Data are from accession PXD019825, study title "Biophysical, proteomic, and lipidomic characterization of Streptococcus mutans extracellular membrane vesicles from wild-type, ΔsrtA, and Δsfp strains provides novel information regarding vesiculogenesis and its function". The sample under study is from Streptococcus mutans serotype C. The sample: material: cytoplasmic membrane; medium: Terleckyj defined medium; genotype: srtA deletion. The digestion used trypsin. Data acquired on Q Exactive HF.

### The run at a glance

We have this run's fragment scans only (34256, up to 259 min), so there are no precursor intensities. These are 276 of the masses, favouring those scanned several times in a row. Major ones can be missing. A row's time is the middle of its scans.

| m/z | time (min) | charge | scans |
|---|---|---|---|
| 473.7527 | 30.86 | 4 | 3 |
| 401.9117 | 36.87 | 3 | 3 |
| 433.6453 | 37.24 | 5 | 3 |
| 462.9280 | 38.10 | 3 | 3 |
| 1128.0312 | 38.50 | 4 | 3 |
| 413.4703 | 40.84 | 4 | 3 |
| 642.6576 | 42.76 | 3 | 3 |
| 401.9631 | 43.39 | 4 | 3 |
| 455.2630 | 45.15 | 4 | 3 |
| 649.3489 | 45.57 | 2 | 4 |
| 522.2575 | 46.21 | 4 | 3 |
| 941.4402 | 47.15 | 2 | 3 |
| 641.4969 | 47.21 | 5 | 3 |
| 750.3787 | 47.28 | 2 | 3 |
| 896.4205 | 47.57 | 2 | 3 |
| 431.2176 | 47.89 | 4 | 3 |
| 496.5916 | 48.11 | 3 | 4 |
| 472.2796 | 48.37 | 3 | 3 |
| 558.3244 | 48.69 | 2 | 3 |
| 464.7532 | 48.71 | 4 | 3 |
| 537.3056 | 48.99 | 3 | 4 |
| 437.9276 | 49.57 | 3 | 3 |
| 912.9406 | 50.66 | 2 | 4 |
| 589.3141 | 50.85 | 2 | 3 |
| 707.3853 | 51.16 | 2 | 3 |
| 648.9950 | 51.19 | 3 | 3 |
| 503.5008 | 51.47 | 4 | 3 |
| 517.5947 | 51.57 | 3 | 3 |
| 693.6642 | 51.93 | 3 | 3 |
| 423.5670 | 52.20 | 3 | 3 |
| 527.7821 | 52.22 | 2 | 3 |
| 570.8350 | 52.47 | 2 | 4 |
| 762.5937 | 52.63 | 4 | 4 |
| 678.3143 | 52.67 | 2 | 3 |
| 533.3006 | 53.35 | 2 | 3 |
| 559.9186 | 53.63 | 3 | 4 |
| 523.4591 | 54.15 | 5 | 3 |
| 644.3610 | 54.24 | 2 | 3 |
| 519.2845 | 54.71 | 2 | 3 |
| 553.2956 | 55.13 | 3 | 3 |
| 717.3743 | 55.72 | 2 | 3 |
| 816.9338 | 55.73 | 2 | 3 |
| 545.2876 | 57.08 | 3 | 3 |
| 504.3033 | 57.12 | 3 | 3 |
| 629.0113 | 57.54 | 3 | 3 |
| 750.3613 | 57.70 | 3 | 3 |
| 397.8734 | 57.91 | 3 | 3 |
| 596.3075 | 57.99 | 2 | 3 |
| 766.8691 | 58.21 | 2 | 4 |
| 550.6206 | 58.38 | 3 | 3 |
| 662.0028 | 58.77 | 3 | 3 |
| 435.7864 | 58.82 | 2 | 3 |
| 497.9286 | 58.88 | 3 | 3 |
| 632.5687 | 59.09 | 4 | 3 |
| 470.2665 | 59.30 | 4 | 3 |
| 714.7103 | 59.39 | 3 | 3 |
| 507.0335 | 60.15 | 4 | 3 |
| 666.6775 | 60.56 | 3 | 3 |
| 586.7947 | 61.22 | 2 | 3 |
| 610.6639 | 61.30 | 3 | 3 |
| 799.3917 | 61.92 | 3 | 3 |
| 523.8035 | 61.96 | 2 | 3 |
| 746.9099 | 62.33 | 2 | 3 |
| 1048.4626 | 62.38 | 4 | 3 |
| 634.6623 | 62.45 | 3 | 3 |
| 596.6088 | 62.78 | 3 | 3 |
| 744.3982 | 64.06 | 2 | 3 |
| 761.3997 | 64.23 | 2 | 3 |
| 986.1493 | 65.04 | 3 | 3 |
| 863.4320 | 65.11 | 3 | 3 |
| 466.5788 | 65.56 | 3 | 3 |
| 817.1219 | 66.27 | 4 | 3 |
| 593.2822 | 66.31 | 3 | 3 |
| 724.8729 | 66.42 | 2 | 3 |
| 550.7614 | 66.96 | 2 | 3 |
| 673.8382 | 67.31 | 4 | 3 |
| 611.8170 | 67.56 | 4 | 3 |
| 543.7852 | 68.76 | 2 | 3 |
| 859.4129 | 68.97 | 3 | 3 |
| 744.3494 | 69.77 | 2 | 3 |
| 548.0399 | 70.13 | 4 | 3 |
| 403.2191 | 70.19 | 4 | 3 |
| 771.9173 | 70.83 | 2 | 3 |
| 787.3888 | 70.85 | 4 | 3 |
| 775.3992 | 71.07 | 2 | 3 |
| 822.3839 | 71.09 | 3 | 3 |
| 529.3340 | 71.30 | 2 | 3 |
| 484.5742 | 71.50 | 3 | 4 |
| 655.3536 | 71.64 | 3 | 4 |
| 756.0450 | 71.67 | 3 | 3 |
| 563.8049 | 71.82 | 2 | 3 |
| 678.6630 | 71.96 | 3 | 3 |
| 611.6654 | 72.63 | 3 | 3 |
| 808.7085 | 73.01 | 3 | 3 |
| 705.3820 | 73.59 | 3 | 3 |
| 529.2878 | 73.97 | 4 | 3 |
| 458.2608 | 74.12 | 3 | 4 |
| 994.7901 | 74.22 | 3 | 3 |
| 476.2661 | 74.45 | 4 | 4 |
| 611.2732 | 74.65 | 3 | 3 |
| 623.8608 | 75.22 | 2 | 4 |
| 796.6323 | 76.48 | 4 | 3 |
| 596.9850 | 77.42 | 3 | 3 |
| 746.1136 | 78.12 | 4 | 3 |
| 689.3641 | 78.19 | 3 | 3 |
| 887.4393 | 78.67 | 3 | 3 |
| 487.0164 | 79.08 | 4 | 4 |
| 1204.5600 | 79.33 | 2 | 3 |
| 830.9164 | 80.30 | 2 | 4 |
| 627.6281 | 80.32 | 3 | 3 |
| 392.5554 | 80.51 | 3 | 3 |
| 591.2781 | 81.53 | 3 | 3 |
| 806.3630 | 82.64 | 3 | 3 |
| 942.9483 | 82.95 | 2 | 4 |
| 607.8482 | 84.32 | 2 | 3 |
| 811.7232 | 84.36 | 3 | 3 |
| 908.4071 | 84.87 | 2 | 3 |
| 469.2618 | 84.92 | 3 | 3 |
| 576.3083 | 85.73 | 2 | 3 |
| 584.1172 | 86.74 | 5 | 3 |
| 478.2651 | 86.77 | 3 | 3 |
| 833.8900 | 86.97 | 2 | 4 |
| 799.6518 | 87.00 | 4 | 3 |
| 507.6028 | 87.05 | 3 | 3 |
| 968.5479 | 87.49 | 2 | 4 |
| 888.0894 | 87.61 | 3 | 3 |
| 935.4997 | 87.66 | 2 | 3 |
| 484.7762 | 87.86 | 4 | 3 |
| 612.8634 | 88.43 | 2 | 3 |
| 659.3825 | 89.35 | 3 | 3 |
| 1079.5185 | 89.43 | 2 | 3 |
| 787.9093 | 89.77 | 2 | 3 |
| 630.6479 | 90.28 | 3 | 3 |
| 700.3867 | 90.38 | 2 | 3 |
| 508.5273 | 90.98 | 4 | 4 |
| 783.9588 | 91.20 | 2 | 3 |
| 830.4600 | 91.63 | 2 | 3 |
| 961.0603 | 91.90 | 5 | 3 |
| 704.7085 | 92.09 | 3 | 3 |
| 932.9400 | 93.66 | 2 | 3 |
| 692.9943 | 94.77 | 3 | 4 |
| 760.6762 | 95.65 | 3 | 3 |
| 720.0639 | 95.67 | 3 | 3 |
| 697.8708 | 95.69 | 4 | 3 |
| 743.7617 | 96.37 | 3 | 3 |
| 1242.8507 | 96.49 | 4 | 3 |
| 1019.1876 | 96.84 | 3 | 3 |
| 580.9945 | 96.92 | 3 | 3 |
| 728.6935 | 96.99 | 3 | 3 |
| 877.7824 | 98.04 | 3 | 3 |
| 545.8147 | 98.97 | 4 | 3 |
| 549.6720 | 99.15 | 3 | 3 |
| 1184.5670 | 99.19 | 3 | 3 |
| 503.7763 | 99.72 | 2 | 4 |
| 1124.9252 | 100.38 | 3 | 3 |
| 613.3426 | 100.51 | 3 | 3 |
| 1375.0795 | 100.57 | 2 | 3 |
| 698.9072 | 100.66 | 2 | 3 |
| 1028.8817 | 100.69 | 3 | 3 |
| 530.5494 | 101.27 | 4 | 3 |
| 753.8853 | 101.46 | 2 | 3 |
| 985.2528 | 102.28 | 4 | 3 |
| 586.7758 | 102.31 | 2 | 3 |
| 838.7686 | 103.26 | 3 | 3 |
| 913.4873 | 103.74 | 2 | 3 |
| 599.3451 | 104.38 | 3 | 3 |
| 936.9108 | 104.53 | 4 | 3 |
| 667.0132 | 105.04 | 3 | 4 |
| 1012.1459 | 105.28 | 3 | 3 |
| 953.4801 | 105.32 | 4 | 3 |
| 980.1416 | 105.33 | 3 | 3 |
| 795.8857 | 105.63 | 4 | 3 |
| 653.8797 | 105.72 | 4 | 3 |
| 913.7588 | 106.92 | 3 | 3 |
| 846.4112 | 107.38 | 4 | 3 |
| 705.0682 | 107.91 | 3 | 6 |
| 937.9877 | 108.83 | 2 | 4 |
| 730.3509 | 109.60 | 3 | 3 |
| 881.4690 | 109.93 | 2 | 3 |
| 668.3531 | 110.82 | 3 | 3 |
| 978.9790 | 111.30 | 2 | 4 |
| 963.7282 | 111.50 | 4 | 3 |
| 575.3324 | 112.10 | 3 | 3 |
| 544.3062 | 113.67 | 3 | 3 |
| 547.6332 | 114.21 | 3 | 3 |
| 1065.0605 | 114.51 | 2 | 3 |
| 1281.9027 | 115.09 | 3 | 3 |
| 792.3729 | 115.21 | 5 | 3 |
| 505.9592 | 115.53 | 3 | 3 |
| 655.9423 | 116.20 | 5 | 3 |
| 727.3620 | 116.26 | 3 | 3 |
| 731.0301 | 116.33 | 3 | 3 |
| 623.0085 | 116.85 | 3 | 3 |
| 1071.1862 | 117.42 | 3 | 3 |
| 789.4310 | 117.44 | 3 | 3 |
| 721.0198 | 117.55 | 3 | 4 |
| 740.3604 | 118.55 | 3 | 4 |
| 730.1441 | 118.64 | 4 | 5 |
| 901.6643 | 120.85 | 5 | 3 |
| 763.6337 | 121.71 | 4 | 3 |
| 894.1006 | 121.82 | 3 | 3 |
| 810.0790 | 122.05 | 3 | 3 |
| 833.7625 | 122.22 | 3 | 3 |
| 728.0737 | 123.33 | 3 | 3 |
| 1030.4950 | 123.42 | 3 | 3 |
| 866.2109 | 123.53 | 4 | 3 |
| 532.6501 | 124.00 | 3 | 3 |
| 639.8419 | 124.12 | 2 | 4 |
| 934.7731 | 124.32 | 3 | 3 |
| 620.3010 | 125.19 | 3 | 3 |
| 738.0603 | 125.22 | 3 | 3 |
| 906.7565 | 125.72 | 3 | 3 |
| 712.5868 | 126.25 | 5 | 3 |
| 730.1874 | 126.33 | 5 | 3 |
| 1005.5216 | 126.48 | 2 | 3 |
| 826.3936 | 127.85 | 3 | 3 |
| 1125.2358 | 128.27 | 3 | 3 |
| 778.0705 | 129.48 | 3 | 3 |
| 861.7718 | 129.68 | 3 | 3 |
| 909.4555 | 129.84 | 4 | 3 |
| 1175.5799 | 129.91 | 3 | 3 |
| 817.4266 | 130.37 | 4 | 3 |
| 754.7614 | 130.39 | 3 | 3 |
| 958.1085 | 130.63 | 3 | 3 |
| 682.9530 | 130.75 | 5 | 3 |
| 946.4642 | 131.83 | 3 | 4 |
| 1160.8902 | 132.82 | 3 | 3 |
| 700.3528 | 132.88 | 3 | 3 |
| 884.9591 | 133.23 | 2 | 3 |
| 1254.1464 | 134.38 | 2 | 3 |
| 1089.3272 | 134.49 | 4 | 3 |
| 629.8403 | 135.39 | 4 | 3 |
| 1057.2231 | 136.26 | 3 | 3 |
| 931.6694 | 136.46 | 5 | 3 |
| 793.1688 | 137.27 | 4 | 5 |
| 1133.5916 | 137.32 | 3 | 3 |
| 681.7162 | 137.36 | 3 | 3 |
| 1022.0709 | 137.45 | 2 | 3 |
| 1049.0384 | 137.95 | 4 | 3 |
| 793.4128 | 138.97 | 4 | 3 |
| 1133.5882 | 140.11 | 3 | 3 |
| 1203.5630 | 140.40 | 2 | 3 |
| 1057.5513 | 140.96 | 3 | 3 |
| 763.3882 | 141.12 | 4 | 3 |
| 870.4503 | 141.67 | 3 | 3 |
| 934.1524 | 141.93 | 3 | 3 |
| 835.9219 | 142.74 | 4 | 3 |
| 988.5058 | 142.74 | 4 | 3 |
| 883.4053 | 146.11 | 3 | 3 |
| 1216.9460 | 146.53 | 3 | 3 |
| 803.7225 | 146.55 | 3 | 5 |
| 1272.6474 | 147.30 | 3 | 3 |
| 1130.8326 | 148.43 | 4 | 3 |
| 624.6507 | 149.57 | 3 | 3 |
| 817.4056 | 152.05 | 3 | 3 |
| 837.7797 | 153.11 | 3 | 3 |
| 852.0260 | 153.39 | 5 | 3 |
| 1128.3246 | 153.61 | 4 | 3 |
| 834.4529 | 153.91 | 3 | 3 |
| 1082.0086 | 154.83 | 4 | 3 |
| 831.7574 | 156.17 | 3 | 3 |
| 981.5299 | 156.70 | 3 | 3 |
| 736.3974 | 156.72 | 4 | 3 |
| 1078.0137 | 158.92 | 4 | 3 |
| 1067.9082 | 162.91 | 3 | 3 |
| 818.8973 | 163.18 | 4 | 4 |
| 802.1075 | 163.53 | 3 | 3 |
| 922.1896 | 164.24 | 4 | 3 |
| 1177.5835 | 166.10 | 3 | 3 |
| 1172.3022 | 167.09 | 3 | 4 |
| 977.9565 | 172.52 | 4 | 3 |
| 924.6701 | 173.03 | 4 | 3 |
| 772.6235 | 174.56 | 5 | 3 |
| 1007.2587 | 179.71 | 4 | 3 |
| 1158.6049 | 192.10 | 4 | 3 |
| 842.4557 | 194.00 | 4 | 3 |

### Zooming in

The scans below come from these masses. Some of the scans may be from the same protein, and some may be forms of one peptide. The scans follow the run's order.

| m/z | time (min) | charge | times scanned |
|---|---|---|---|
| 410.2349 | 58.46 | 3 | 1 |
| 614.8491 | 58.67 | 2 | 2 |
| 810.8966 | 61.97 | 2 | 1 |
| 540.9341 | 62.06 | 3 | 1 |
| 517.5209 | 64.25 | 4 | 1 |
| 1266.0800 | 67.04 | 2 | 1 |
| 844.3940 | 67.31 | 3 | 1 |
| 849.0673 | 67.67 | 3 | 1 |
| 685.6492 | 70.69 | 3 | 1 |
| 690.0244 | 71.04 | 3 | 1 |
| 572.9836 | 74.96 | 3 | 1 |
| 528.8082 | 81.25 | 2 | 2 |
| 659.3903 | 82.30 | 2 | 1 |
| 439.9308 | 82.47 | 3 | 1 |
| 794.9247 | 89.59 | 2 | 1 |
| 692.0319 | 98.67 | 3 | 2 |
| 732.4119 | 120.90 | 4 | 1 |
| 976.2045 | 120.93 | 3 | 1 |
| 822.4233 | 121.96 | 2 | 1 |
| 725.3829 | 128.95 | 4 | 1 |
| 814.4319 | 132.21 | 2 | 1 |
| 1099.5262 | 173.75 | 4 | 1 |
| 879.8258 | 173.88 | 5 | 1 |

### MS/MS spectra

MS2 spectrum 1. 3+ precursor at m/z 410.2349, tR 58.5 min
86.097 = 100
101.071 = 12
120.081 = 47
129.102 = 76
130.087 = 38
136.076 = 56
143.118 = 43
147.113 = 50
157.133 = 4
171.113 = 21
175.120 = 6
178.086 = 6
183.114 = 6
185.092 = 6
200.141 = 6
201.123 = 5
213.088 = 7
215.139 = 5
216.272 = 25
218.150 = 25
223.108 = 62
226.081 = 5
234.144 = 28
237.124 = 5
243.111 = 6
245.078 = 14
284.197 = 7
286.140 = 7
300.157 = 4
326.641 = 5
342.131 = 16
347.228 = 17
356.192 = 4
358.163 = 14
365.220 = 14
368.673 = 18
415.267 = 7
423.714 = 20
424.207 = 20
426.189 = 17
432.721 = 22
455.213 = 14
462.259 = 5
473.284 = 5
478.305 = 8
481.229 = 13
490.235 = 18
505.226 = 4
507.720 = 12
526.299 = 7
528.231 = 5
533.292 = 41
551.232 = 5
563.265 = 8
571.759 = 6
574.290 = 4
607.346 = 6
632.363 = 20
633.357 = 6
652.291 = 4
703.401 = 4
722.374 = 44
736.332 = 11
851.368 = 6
Fragment assignments: 147.11 y1, 234.14 y2, 347.23 y3, 462.26 y4, 533.29 y5, 632.36 y6, 703.40 y7, 171.11 b2, 284.20 b3, 526.30 b5, 129.10 y1-H2O, 130.09 y1-NH3, 143.12 a2, 286.14 internal-VAD, 300.16 internal-ADL, 356.19 internal-LNQ, 86.10 imm. L/I, 101.07 imm. Q
Plausible peptides: {"AVLNQAVADLSK": "secure, 99%"}
Protein: DNA protection during starvation protein (dps, Q9KWH3)

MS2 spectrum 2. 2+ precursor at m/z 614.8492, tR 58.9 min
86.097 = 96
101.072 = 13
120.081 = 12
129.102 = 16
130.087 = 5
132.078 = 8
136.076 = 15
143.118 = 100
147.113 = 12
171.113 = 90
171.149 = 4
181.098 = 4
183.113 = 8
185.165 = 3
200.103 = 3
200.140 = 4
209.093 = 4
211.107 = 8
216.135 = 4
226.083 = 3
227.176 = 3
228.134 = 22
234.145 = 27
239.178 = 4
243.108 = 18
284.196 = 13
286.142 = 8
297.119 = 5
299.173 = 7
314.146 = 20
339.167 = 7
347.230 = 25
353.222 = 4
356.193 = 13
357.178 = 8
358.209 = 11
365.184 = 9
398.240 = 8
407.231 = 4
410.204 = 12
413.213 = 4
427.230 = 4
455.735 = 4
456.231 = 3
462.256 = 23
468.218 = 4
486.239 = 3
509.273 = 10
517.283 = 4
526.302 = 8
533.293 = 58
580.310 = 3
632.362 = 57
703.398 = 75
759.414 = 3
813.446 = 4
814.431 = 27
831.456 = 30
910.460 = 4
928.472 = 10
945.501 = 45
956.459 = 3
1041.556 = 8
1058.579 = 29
The same neutral mass as scan 1, at another charge and at about the same time. Recurring here: that scan's b5, y1, y2, y3, y4, y5, y6 and y7.
Fragment assignments: 147.11 y1, 234.15 y2, 347.23 y3, 462.26 y4, 533.29 y5, 632.36 y6, 703.40 y7, 831.46 y8, 945.50 y9, 1058.58 y10, 171.11 b2, 284.20 b3, 398.24 b4, 526.30 b5, 129.10 y1-H2O, 130.09 y1-NH3, 216.14 y2-H2O, 813.45 y8-H2O, 814.43 y8-NH3, 407.23 y8-H2O^2, 928.47 y9-NH3, 1041.56 y10-NH3, 509.27 b5-NH3, 580.31 b6-NH3, 143.12 a2, 200.10 internal-QA, 200.14 internal-LN-CO, 228.13 internal-LN, 243.11 internal-NQ, 286.14 internal-VAD, 299.17 internal-QAV, 314.15 internal-NQA, 356.19 internal-LNQ, 357.18 internal-AVAD, 413.21 internal-NQAV, 427.23 internal-LNQA, 86.10 imm. L/I, 101.07 imm. Q
Plausible peptides: {"AVLNQAVADLSK": "secure, 99%"}
Protein: DNA protection during starvation protein (dps, Q9KWH3)

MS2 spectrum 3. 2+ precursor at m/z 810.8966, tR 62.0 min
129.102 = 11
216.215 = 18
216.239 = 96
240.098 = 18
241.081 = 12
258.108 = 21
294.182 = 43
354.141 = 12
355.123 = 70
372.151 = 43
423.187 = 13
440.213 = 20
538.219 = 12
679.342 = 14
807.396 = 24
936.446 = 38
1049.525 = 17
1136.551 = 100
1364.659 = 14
Fragment assignments: 294.18 y2, 679.34 y6, 807.40 y7, 936.45 y8, 1049.53 y9, 1136.55 y10, 258.11 b2, 372.15 b3, 129.10 y1-H2O, 240.10 b2-H2O, 241.08 b2-NH3, 354.14 b3-H2O, 355.12 b3-NH3
Plausible peptides: {"QENISLEQAQADFK": "secure, 99%"}
Protein: Copper-exporting P-type ATPase (IGS65_005740, A0AAX1K0A7)

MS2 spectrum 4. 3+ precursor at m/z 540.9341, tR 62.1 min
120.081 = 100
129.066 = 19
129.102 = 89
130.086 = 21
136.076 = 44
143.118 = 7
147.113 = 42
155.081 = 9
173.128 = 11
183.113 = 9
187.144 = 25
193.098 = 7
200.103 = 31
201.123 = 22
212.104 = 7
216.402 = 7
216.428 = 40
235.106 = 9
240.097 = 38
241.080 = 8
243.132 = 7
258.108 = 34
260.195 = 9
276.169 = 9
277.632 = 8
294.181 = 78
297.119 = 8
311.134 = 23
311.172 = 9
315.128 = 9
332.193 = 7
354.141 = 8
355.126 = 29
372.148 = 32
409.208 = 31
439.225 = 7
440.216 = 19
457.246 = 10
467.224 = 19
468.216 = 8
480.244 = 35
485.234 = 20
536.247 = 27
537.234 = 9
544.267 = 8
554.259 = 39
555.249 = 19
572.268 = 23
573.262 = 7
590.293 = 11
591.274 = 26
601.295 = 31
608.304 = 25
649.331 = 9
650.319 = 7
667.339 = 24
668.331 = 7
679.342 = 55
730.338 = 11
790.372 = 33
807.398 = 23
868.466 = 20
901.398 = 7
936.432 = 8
Same neutral mass as scan 3, in a different charge state and at about the same time. Shared peaks include scan 3's b2, b3, y2, y6, y7 and y8.
Fragment assignments: 147.11 y1, 294.18 y2, 409.21 y3, 480.24 y4, 608.30 y5, 679.34 y6, 807.40 y7, 936.43 y8, 258.11 b2, 372.15 b3, 485.23 b4, 572.27 b5, 129.10 y1-H2O, 130.09 y1-NH3, 276.17 y2-H2O, 590.29 y5-H2O, 591.27 y5-NH3, 790.37 y7-NH3, 240.10 b2-H2O, 241.08 b2-NH3, 354.14 b3-H2O, 355.13 b3-NH3, 467.22 b4-H2O, 554.26 b5-H2O, 667.34 b6-H2O, 668.33 b6-NH3, 173.13 internal-IS-CO, 183.11 internal-IS-H2O, 200.10 internal-QA, 201.12 internal-IS, 243.13 internal-LE, 315.13 internal-QAD, 120.08 imm. F
Plausible peptides: {"QENISLEQAQADFK": "secure, 99%"}
Protein: Copper-exporting P-type ATPase (IGS65_005740, A0AAX1K0A7)

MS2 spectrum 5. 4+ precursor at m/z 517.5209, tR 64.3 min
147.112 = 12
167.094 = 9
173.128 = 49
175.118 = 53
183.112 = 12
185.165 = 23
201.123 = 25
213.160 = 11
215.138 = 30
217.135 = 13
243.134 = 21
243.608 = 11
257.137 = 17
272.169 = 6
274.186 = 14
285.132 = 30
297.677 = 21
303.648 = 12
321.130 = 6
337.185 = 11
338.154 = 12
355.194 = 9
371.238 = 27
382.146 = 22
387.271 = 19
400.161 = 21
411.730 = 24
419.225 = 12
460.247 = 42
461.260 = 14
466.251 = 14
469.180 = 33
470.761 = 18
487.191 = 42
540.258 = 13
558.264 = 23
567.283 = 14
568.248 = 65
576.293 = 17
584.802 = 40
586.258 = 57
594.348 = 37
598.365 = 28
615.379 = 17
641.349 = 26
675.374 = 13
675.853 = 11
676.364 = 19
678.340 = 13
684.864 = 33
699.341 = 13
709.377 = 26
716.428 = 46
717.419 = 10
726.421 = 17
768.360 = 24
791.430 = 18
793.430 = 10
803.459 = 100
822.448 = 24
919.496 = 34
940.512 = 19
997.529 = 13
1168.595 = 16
Fragment assignments: 175.12 y1, 274.19 y2, 387.27 y3, 615.38 y5, 716.43 y6, 803.46 y7, 940.51 y8, 470.76 y8^2, 997.53 y9, 1168.60 y11, 584.80 y11^2, 641.35 y12^2, 684.86 y13^2, 285.13 b2, 400.16 b3, 487.19 b4, 586.26 b5, 699.34 b6, 576.29 y11-NH3^2, 675.85 y13-H2O^2, 382.15 b3-H2O, 469.18 b4-H2O, 568.25 b5-H2O, 768.36 b7-H2O, 257.14 a2, 558.26 a5, 173.13 internal-LS-CO, 183.11 internal-LS-H2O, 185.17 internal-VL-CO, 201.12 internal-LS, 213.16 internal-VL, 215.14 internal-EI-CO, 243.13 internal-EI
Plausible peptides: {"HFDSVLSLGNGHSTVEIVR": "secure, 99%"}
Protein: Trk system potassium uptake protein TrkA (IGS65_000920, A0AAX1K2S7)

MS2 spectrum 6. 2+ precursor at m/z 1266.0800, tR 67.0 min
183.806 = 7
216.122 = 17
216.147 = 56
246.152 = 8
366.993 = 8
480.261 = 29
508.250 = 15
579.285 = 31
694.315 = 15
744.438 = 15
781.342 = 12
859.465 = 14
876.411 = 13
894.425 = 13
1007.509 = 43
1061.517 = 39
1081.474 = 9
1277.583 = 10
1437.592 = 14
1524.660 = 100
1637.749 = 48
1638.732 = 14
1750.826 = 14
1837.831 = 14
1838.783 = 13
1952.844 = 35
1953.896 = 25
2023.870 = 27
Fragment assignments: 246.15 y2, 744.44 y7, 859.47 y8, 1061.52 y10, 1277.58 y12, 1524.66 y14, 1637.75 y15, 1750.83 y16, 1837.83 y17, 508.25 b5, 579.29 b6, 694.32 b7, 781.34 b8, 894.43 b9, 1007.51 b10, 876.41 b9-H2O
Plausible peptides: {"AGIEHADSLISC[+57.0215]TDSDDTNALVAR": "probable, 90%"}
Protein: Trk system potassium uptake protein TrkA (IGS65_000920, A0AAX1K2S7)

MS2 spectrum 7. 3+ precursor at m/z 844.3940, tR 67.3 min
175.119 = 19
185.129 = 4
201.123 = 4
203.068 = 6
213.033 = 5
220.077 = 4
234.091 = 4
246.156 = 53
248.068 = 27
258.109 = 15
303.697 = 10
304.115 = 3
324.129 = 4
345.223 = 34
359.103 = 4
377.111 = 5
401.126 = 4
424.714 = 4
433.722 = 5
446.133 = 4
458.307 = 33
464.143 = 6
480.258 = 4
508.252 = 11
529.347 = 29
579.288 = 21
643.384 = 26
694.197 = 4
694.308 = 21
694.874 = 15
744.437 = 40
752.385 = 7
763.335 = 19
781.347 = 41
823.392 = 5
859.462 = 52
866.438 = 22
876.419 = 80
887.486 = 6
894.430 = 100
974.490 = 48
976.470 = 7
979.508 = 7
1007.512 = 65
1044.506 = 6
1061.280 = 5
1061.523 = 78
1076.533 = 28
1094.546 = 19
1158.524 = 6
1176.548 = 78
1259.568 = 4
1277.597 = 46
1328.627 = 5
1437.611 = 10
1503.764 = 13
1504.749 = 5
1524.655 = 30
Same neutral mass as scan 6, in a different charge state and at about the same time. Shared peaks include that scan's b9, b10, y2, y7, y8, y10, y12 and y14.
Fragment assignments: 175.12 y1, 246.16 y2, 345.22 y3, 458.31 y4, 529.35 y5, 643.38 y6, 744.44 y7, 859.46 y8, 974.49 y9, 1061.52 y10, 1176.55 y11, 1277.60 y12, 1437.61 y13, 1524.66 y14, 508.25 b5, 579.29 b6, 694.31 b7, 781.35 b8, 894.43 b9, 1007.51 b10, 1094.55 b11, 1044.51 y10-NH3, 1158.52 y11-H2O, 1259.57 y12-H2O, 763.34 b8-H2O, 876.42 b9-H2O, 1076.53 b11-H2O, 480.26 a5, 866.44 a9, 185.13 internal-AL, 201.12 internal-SL, 203.07 internal-DS, 220.08 internal-SC[+57.0215]-CO, 248.07 internal-SC[+57.0215], 304.12 internal-TDS, 324.13 internal-HAD, 359.10 internal-C[+57.0215]TD-H2O, 377.11 internal-C[+57.0215]TD, 464.14 internal-SC[+57.0215]TD
Plausible peptides: {"AGIEHADSLISC[+57.0215]TDSDDTNALVAR": "secure, 99%"}
Protein: Trk system potassium uptake protein TrkA (IGS65_000920, A0AAX1K2S7)

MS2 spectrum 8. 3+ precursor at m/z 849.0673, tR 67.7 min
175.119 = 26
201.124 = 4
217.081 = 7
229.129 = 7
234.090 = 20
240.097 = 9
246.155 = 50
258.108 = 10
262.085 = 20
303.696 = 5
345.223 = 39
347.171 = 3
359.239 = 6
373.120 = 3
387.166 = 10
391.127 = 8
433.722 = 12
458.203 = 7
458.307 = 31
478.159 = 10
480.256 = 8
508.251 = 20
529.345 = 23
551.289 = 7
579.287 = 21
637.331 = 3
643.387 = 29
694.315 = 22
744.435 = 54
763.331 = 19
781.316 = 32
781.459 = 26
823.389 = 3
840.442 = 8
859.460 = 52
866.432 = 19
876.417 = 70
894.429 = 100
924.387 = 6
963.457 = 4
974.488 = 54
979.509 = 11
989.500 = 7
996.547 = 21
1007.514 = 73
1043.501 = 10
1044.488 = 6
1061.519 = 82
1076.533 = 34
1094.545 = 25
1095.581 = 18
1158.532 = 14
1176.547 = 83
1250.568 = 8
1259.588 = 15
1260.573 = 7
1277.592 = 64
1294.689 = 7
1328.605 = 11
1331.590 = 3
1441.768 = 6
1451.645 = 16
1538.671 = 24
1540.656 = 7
Relative to scan 7, this peptide measures about 14.02 Da heavier. The peaks in common include scan 7's y5, y6, y7, y8, y9, y10, y11 and y12. Moved by the same mass: scan 7's y13 to 1451.65, y14 to 1538.67.
Fragment assignments: 175.12 y1, 246.16 y2, 345.22 y3, 458.31 y4, 529.35 y5, 643.39 y6, 744.44 y7, 859.46 y8, 974.49 y9, 1061.52 y10, 1176.55 y11, 1277.59 y12, 1451.65 y13, 1538.67 y14, 508.25 b5, 579.29 b6, 694.32 b7, 894.43 b9, 1007.51 b10, 1094.55 b11, 229.13 y2-NH3, 1043.50 y10-H2O, 1044.49 y10-NH3, 1158.53 y11-H2O, 1259.59 y12-H2O, 1260.57 y12-NH3, 763.33 b8-H2O, 876.42 b9-H2O, 989.50 b10-H2O, 1076.53 b11-H2O, 480.26 a5, 551.29 a6, 866.43 a9, 201.12 internal-SL, 217.08 internal-TD, 234.09 internal-SC[+71.0371]-CO, 262.09 internal-SC[+71.0371], 373.12 internal-C[+71.0371]TD-H2O, 391.13 internal-C[+71.0371]TD, 478.16 internal-SC[+71.0371]TD
Plausible peptides: {"AGIEHADSLISC[+71.0371]TDSDDTNALVAR": "probable, 90%"}
Protein: Trk system potassium uptake protein TrkA (IGS65_000920, A0AAX1K2S7)

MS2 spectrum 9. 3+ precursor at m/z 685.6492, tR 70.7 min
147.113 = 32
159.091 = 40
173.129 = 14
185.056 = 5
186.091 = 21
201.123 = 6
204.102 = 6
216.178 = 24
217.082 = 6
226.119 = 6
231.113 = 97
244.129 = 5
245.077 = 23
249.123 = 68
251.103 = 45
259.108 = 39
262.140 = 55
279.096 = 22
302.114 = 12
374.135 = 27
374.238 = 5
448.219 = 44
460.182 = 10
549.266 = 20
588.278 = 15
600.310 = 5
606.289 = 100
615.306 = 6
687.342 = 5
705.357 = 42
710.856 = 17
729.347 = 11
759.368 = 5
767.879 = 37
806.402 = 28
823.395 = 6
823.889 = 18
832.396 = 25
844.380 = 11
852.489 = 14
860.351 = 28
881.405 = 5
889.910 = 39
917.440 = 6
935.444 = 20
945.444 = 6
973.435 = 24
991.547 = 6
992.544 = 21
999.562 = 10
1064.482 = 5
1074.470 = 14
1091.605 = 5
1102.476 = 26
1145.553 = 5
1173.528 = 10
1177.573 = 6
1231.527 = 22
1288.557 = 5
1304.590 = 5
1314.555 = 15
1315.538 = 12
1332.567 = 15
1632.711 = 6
Fragment assignments: 147.11 y1, 262.14 y2, 448.22 y3, 549.27 y4, 606.29 y5, 705.36 y6, 806.40 y7, 935.44 y8, 1064.48 y9, 1177.57 y10, 710.86 y12^2, 767.88 y13^2, 832.40 y14^2, 889.91 y15^2, 244.13 y2-H2O, 588.28 y5-H2O, 687.34 y6-H2O, 917.44 y8-H2O, 759.37 y13-NH3^2, 823.40 y14-H2O^2, 823.89 y14-NH3^2, 881.41 y15-NH3^2, 259.11 b2-H2O, 374.14 b3-H2O, 860.35 b7-H2O, 973.44 b8-H2O, 1102.48 b9-H2O, 1231.53 b10-H2O, 1332.57 b11-H2O, 249.12 a2, 173.13 internal-TV-CO, 201.12 internal-TV, 217.08 internal-DE-CO, 245.08 internal-DE, 302.11 internal-WD, 460.18 internal-GTWD, 159.09 imm. W
Plausible peptides: {"EFDENSRLEETVGTWDK": "secure, 99%"}
Protein: DNA protection during starvation protein (dps, Q9KWH3)

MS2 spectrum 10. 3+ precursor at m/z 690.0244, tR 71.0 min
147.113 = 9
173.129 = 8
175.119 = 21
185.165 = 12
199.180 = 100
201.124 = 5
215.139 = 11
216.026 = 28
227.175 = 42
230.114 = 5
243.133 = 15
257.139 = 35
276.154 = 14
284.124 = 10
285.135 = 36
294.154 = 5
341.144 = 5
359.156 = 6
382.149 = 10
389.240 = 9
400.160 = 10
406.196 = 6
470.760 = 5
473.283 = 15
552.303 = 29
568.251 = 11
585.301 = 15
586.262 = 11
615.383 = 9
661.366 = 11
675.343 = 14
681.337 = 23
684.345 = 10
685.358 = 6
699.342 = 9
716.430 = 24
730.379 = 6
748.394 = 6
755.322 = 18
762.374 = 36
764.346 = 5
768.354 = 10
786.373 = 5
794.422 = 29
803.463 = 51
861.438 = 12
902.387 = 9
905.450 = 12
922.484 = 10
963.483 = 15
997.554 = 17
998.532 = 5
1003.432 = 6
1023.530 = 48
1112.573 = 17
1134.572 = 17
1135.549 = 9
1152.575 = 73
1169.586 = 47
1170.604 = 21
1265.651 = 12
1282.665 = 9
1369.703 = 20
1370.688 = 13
Compared with scan 5, the neutral mass is about 1.00 Da heavier. Recurring here: that scan's b3, b5, b6, y1, y5, y6, y7 and y8^2. Moved by the same mass, divided by the ion's charge: scan 5's y11 to 1169.59, y11^2 to 585.30, y13^2 to 685.36.
Fragment assignments: 175.12 y1, 615.38 y5, 716.43 y6, 803.46 y7, 470.76 y8^2, 997.55 y9, 1112.57 y10, 1169.59 y11, 585.30 y11^2, 1282.67 y12, 1369.70 y13, 685.36 y13^2, 285.14 b2, 400.16 b3, 586.26 b5, 699.34 b6, 786.37 b7, 1152.58 y11-NH3, 1265.65 y12-NH3, 382.15 b3-H2O, 568.25 b5-H2O, 681.34 b6-H2O, 768.35 b7-H2O, 257.14 a2, 684.35 prec-NH3^3, 173.13 internal-LS-CO, 201.12 internal-LS, 215.14 internal-EI-CO, 243.13 internal-EI
Plausible peptides: {"HFDSVLSLGN[+0.9840]GHSTVEIVR": "probable, 95%"}
Protein: Trk system potassium uptake protein TrkA (IGS65_000920, A0AAX1K2S7)

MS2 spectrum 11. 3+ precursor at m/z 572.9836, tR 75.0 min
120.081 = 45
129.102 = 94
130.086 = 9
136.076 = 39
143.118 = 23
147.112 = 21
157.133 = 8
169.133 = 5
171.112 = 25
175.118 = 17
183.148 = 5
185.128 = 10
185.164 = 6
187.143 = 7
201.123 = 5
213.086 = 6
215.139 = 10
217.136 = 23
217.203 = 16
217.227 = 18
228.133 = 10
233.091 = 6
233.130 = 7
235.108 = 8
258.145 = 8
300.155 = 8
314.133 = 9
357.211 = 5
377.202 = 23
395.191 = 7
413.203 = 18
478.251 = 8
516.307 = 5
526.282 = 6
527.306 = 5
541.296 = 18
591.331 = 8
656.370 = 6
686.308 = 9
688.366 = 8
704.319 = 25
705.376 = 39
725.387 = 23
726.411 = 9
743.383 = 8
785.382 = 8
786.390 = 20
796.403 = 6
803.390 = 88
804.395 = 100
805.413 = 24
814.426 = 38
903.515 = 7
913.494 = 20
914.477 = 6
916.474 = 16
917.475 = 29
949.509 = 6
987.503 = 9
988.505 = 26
Fragment assignments: 147.11 y1, 377.20 y3, 478.25 y4, 591.33 y5, 705.38 y6, 903.52 y8, 357.21 b3, 743.38 b7, 814.43 b8, 913.49 b9, 129.10 y1-H2O, 130.09 y1-NH3, 258.15 y2-H2O, 725.39 b7-H2O, 796.40 b8-H2O, 300.16 internal-GIE
Plausible peptides: {"KLDGIESAVVNLTTEK": "secure, 99%"}
Protein: Copper-exporting P-type ATPase (IGS65_005740, A0AAX1K0A7)

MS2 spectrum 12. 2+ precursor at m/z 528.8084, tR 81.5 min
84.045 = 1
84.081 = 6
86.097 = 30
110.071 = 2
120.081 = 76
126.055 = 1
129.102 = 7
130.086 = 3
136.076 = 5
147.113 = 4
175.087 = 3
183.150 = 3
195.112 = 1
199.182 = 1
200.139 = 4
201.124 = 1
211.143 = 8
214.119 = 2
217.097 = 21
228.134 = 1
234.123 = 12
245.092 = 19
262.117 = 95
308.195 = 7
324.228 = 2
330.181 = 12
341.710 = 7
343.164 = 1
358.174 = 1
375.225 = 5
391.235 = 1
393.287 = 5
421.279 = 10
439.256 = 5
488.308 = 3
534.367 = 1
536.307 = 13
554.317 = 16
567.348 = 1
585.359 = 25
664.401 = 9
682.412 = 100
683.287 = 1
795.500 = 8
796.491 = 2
Fragment assignments: 147.11 y1, 375.23 y3, 488.31 y4, 585.36 y5, 682.41 y6, 341.71 y6^2, 795.50 y7, 262.12 b2, 129.10 y1-H2O, 130.09 y1-NH3, 567.35 y5-H2O, 664.40 y6-H2O, 245.09 b2-NH3, 358.17 b3-NH3, 234.12 a2, 183.15 internal-IP-CO, 195.11 internal-PP, 200.14 internal-NI-CO, 211.14 internal-IP, 228.13 internal-NI, 308.20 internal-IPP, 324.23 internal-PLL, 421.28 internal-IPPL, 439.26 internal-PLLD, 536.31 internal-PPLLD, 84.08 imm. K-NH3, 86.10 imm. L/I, 120.08 imm. F
Plausible peptides: {"FNIPPLLDK": "secure, 99%"}
Protein: Trk system potassium uptake protein TrkA (IGS65_000920, A0AAX1K2S7)

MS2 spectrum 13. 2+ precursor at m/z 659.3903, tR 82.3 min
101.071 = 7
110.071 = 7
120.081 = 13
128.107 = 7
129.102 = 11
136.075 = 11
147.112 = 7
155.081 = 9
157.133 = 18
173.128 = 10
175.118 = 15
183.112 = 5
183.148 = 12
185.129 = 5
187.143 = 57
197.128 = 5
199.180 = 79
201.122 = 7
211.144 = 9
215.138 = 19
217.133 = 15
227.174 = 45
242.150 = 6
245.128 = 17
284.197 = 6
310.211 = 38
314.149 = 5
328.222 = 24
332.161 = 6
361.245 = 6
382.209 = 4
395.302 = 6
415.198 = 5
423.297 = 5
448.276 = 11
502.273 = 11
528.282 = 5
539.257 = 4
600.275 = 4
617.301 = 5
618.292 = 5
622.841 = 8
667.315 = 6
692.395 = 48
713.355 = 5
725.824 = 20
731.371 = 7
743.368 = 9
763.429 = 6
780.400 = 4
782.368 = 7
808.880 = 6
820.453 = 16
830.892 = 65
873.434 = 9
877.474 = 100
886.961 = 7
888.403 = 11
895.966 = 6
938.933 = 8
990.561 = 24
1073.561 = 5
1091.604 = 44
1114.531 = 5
Fragment assignments: 147.11 y1, 361.25 y3, 448.28 y4, 692.40 y6, 763.43 y7, 820.45 y8, 877.47 y9, 990.56 y10, 1091.60 y11, 227.17 b2, 328.22 b3, 129.10 y1-H2O, 310.21 b3-H2O, 423.30 b4-H2O, 199.18 a2, 187.14 internal-IT-CO, 197.13 internal-IT-H2O, 215.14 internal-IT, 217.13 internal-PF-CO, 245.13 internal-PF, 314.15 internal-PFS-H2O, 332.16 internal-PFS, 120.08 imm. F
Plausible peptides: {"LITIGGAPFSTLK": "secure, 99%"}
Protein: DNA protection during starvation protein (dps, Q9KWH3)

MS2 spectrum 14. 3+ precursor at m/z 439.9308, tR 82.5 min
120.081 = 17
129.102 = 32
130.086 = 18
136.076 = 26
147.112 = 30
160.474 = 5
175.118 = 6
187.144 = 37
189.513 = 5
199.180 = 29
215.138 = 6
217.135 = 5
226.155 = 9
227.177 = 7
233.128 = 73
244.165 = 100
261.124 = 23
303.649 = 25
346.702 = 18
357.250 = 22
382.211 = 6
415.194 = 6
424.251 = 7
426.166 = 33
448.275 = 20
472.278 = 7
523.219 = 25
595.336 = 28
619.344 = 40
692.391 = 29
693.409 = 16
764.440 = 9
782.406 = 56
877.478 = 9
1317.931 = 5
The same neutral mass as scan 13, in a different charge state and at about the same time. The peaks in common include that scan's b2, y1, y4, y6 and y9.
Fragment assignments: 147.11 y1, 448.28 y4, 595.34 y5, 692.39 y6, 346.70 y6^2, 877.48 y9, 227.18 b2, 129.10 y1-H2O, 130.09 y1-NH3, 199.18 a2, 120.08 imm. F
Plausible peptides: {"LITIGGAPFSTLK": "secure, 99%"}
Protein: DNA protection during starvation protein (dps, Q9KWH3)

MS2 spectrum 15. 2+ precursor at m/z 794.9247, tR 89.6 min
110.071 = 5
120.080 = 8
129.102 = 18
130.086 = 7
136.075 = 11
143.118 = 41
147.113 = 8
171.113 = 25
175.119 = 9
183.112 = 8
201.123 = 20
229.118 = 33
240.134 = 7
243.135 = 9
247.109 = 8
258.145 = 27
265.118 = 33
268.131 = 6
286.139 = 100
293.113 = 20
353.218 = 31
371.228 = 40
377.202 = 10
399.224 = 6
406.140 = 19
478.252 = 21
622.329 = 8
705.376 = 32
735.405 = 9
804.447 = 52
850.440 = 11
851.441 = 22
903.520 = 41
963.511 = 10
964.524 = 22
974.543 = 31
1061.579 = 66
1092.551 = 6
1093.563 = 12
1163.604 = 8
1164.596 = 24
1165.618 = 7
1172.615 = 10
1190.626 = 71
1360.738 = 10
Relative to scan 11, this peptide measures about 128.09 Da lighter. Shared peaks include that scan's y1, y3, y4, y6 and y8. Moved by the same mass: that scan's b3 to 229.12 (b2 here).
Fragment assignments: 147.11 y1, 377.20 y3, 478.25 y4, 705.38 y6, 804.45 y7, 903.52 y8, 974.54 y9, 1061.58 y10, 1190.63 y11, 1360.74 y13, 229.12 b2, 286.14 b3, 399.22 b4, 129.10 y1-H2O, 130.09 y1-NH3, 1172.62 y11-H2O, 268.13 b3-H2O, 201.12 a2, 258.15 a3, 371.23 a4, 143.12 internal-GI-CO, 171.11 internal-GI, 243.14 internal-IE
Plausible peptides: {"LDGIESAVVNLTTEK": "secure, 99%"}
Protein: Copper-exporting P-type ATPase (IGS65_005740, A0AAX1K0A7)

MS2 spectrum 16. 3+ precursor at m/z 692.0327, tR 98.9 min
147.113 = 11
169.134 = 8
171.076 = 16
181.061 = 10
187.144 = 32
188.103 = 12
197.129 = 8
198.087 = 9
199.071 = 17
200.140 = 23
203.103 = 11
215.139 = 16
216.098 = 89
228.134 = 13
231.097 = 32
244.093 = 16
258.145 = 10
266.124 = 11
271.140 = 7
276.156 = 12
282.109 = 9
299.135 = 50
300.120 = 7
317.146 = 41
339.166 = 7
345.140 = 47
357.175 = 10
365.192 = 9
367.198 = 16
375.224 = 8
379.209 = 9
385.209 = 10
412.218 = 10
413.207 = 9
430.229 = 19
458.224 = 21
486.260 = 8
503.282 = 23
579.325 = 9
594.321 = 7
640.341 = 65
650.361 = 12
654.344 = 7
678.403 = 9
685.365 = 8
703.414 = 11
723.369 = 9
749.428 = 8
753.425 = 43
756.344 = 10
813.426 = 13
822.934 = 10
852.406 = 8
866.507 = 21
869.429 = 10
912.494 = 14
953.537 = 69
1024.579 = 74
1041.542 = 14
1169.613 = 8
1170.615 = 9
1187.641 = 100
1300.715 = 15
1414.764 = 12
Fragment assignments: 147.11 y1, 276.16 y2, 375.22 y3, 503.28 y4, 640.34 y5, 753.43 y6, 866.51 y7, 953.54 y8, 1024.58 y9, 1187.64 y10, 594.32 y10^2, 1300.72 y11, 1414.76 y12, 822.93 y14^2, 216.10 b2, 317.15 b3, 430.23 b4, 258.15 y2-H2O, 486.26 y4-NH3, 1170.62 y10-NH3, 198.09 b2-H2O, 199.07 b2-NH3, 299.14 b3-H2O, 300.12 b3-NH3, 412.22 b4-H2O, 413.21 b4-NH3, 756.34 b7-H2O, 869.43 b8-H2O, 188.10 a2, 187.14 internal-TI-CO, 197.13 internal-TI-H2O, 200.14 internal-NI-CO, 203.10 internal-TE-CO, 215.14 internal-TI, 228.13 internal-NI, 231.10 internal-TE, 244.09 internal-EN, 266.12 internal-HQ, 339.17 internal-ENI-H2O, 345.14 internal-TEN, 357.18 internal-ENI, 365.19 internal-HQV, 379.21 internal-IHQ, 458.22 internal-ITEN
Plausible peptides: {"TNTITENIYASIIHQVEK": "secure, 99%"}
Protein: DNA protection during starvation protein (dps, Q9KWH3)

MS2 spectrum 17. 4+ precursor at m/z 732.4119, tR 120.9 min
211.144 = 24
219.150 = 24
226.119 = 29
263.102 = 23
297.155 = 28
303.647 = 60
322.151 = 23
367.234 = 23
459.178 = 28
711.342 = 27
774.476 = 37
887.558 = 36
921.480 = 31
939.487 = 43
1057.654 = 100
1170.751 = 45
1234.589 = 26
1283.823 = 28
Fragment assignments: 774.48 y7, 887.56 y8, 1057.65 y10, 1170.75 y11, 1283.82 y12, 939.49 b10, 226.12 b3-H2O, 297.16 b4-H2O, 711.34 b8-H2O, 921.48 b10-H2O, 211.14 internal-PI
Plausible peptides: {"AATAQGQTPIFVASDGQLLGLITIADKVK": "uncertain, 60%", "anything else": "uncertain, 40%"}
Protein: Copper-exporting P-type ATPase (IGS65_005740, A0AAX1K0A7), if the peptide is right

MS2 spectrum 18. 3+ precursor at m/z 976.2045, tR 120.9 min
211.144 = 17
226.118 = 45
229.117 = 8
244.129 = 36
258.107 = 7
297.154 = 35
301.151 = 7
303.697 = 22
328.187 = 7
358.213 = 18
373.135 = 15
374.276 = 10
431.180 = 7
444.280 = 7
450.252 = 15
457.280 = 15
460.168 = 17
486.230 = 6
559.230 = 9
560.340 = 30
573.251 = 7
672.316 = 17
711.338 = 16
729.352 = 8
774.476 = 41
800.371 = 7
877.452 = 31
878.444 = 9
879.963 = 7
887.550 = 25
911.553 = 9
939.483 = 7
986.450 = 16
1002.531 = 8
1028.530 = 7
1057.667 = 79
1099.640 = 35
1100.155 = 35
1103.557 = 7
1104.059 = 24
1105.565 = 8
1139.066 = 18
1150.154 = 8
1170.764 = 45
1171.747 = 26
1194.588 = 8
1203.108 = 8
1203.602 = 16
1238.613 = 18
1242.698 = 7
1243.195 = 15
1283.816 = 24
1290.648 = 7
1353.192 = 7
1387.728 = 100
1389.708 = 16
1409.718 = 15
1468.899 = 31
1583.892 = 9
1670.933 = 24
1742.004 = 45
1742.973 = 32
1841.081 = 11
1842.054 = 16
Fragment assignments: 374.28 y3, 560.34 y5, 774.48 y7, 887.55 y8, 444.28 y8^2, 1057.67 y10, 1170.76 y11, 1283.82 y12, 1468.90 y14, 1742.00 y17, 1841.08 y18, 1099.64 y21^2, 1150.15 y22^2, 1242.70 y24^2, 244.13 b3, 729.35 b8, 939.48 b10, 226.12 b3-H2O, 297.15 b4-H2O, 711.34 b8-H2O, 211.14 internal-PI, 301.15 internal-TAQ, 358.21 internal-PIF, 457.28 internal-PIFV, 1243.20 y24^2 M+1
Plausible peptides: {"AATAQGQTPIFVASDGQLLGLITIADKVK": "probable, 90%"}
Protein: Copper-exporting P-type ATPase (IGS65_005740, A0AAX1K0A7)

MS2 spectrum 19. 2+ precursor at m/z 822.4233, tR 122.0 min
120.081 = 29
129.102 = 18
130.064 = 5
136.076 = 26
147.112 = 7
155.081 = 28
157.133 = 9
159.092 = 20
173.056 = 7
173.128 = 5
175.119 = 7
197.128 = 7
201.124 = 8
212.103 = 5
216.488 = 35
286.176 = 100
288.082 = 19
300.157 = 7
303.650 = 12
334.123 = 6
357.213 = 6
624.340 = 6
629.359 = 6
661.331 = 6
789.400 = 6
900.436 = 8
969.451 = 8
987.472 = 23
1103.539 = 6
Fragment assignments: 286.18 y3, 357.21 y4, 661.33 b5, 789.40 b6, 197.13 b2-H2O, 300.16 internal-ELG, 159.09 imm. W
Plausible peptides: {"TIWM[+15.9949]LQAELGQAPGL": "probable, 90%"}
Protein: DNA protection during starvation protein (dps, Q9KWH3)

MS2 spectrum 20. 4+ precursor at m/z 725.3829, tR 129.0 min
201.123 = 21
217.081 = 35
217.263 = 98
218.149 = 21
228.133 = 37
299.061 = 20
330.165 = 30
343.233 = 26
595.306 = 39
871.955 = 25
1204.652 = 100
Fragment assignments: 218.15 y2, 595.31 y5, 1204.65 y11, 217.08 b2, 330.17 b3, 201.12 y2-NH3, 228.13 internal-VQ
Plausible peptides: {"TDLVQVTASLEALSEHPLSQAIVDYAK": "uncertain, 60%", "anything else": "uncertain, 40%"}
Protein: Copper-exporting P-type ATPase (IGS65_005740, A0AAX1K0A7), if the peptide is right

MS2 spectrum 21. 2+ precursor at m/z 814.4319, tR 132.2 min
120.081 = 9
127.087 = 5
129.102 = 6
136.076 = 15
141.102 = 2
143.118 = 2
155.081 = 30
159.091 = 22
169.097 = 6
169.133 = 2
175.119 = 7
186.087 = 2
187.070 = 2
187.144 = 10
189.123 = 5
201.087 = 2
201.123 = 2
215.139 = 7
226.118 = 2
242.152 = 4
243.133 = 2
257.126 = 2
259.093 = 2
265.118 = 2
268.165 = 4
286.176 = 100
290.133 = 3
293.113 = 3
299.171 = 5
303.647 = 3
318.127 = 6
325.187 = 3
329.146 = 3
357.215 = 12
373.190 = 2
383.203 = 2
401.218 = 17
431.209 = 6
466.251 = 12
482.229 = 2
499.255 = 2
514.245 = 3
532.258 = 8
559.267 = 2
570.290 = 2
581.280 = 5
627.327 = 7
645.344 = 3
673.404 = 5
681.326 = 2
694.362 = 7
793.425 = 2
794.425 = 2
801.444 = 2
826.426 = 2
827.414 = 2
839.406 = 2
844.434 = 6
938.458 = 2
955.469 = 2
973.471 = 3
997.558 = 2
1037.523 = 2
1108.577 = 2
Relative to scan 19, the neutral mass is about 15.98 Da lighter. Recurring here: that scan's y3 and y4. Moved by the same mass: scan 19's b5 to 645.34.
Fragment assignments: 189.12 y2, 286.18 y3, 357.22 y4, 215.14 b2, 401.22 b3, 532.26 b4, 645.34 b5, 844.43 b7, 973.47 b8, 268.17 y3-H2O, 383.20 b3-H2O, 514.25 b4-H2O, 627.33 b5-H2O, 826.43 b7-H2O, 827.41 b7-NH3, 955.47 b8-H2O, 187.14 a2, 127.09 internal-PG-CO, 141.10 internal-AP-CO, 155.08 internal-PG, 169.10 internal-AP, 186.09 internal-GQ, 201.09 internal-AE, 226.12 internal-APG, 242.15 internal-LQ, 243.13 internal-EL, 257.13 internal-GQA, 290.13 internal-WM-CO, 299.17 internal-LGQ, 318.13 internal-WM, 329.15 internal-QAE, 373.19 internal-MLQ, 431.21 internal-IWM, 559.27 internal-WMLQ, 159.09 imm. W
Plausible peptides: {"TIWMLQAELGQAPGL": "secure, 99%"}
Protein: DNA protection during starvation protein (dps, Q9KWH3)
Apparently also in the isolation window: EGLMTTIHAYTGDQMVLDGPHR (3+, m/z 814.72): 175.12 y1, 187.07 b2, 466.25 y4, 581.28 y5, 694.36 y6, 793.43 y7

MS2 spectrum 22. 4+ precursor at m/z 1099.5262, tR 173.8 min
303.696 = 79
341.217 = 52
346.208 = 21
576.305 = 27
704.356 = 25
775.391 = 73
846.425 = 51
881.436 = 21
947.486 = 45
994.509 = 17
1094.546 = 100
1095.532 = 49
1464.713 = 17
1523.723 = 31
Fragment assignments: 346.21 y3, 576.31 y5, 704.36 y6, 775.39 y7, 846.43 y8, 947.49 y9, 1094.55 y10, 1523.72 y14, 341.22 b3, 881.44 b7, 994.51 b8
Plausible peptides: {"LVQVYDYLSSLYQVGLDVTDEEGDAVSNDIFTAAQTEAQK": "probable, 90%"}
Protein: a variant or close relative of DNA protection during starvation protein (dps, Q9KWH3)

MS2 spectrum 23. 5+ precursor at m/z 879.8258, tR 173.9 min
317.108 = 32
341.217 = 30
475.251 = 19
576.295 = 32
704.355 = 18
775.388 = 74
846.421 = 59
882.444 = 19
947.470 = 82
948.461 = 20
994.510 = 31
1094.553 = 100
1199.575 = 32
Same neutral mass as scan 22, at another charge and at about the same time. Shared peaks include scan 22's b3, b8, y5, y6, y7, y8, y9 and y10.
Fragment assignments: 475.25 y4, 576.30 y5, 704.36 y6, 775.39 y7, 846.42 y8, 947.47 y9, 1094.55 y10, 341.22 b3, 994.51 b8, 317.11 internal-SND
Plausible peptides: {"LVQVYDYLSSLYQVGLDVTDEEGDAVSNDIFTAAQTEAQK": "uncertain, 60%", "anything else": "uncertain, 40%"}
Protein: a variant or close relative of DNA protection during starvation protein (dps, Q9KWH3), if the peptide is right

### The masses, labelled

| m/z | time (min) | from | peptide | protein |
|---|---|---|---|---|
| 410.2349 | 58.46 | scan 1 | AVLNQAVADLSK | dps |
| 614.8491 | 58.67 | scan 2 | AVLNQAVADLSK | dps |
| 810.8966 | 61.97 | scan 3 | QENISLEQAQADFK | Copper-exporting P-type ATPase (A0AAX1K0A7) |
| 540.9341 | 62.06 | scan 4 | QENISLEQAQADFK | Copper-exporting P-type ATPase (A0AAX1K0A7) |
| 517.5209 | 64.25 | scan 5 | HFDSVLSLGNGHSTVEIVR | Trk system potassium uptake protein TrkA (A0AAX1K2S7) |
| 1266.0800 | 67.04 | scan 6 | AGIEHADSLISC[+57.0215]TDSDDTNALVAR | Trk system potassium uptake protein TrkA (A0AAX1K2S7) |
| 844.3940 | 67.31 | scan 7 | AGIEHADSLISC[+57.0215]TDSDDTNALVAR | Trk system potassium uptake protein TrkA (A0AAX1K2S7) |
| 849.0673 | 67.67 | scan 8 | AGIEHADSLISC[+71.0371]TDSDDTNALVAR | Trk system potassium uptake protein TrkA (A0AAX1K2S7) |
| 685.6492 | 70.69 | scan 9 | EFDENSRLEETVGTWDK | dps |
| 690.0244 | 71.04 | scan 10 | HFDSVLSLGN[+0.9840]GHSTVEIVR | Trk system potassium uptake protein TrkA (A0AAX1K2S7) |
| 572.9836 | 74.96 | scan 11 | KLDGIESAVVNLTTEK | Copper-exporting P-type ATPase (A0AAX1K0A7) |
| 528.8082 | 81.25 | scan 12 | FNIPPLLDK | Trk system potassium uptake protein TrkA (A0AAX1K2S7) |
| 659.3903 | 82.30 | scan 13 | LITIGGAPFSTLK | dps |
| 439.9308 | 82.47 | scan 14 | LITIGGAPFSTLK | dps |
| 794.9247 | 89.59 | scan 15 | LDGIESAVVNLTTEK | Copper-exporting P-type ATPase (A0AAX1K0A7) |
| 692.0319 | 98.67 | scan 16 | TNTITENIYASIIHQVEK | dps |
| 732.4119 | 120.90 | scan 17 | AATAQGQTPIFVASDGQLLGLITIADKVK (uncertain) | Copper-exporting P-type ATPase (A0AAX1K0A7), if the peptide is right |
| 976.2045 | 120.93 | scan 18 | AATAQGQTPIFVASDGQLLGLITIADKVK | Copper-exporting P-type ATPase (A0AAX1K0A7) |
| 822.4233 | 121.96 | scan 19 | TIWM[+15.9949]LQAELGQAPGL | dps |
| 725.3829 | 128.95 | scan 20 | TDLVQVTASLEALSEHPLSQAIVDYAK (uncertain) | Copper-exporting P-type ATPase (A0AAX1K0A7), if the peptide is right |
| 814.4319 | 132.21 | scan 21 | TIWMLQAELGQAPGL | dps |
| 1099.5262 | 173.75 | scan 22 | LVQVYDYLSSLYQVGLDVTDEEGDAVSNDIFTAAQTEAQK | a variant or close relative of dps |
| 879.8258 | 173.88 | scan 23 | LVQVYDYLSSLYQVGLDVTDEEGDAVSNDIFTAAQTEAQK (uncertain) | a variant or close relative of dps, if the peptide is right |

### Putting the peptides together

- Scans 1, 2, 9, 13, 14, 16, 19, 21 and 22: 6 peptides of DNA protection during starvation protein (dps, Q9KWH3) or of its close relatives. Scan 23 may belong here too.
- Scans 3, 4, 11, 15 and 18: 4 peptides of Copper-exporting P-type ATPase (IGS65_005740, A0AAX1K0A7). These scans cover residues 26-41 and 520-562 of its 742 residues. Scans 17 and 20 may belong here too.
- Scans 5, 6, 7, 8, 10 and 12: 3 peptides of Trk system potassium uptake protein TrkA (IGS65_000920, A0AAX1K2S7). These scans cover residues 61-84 and 134-161 of its 217 residues.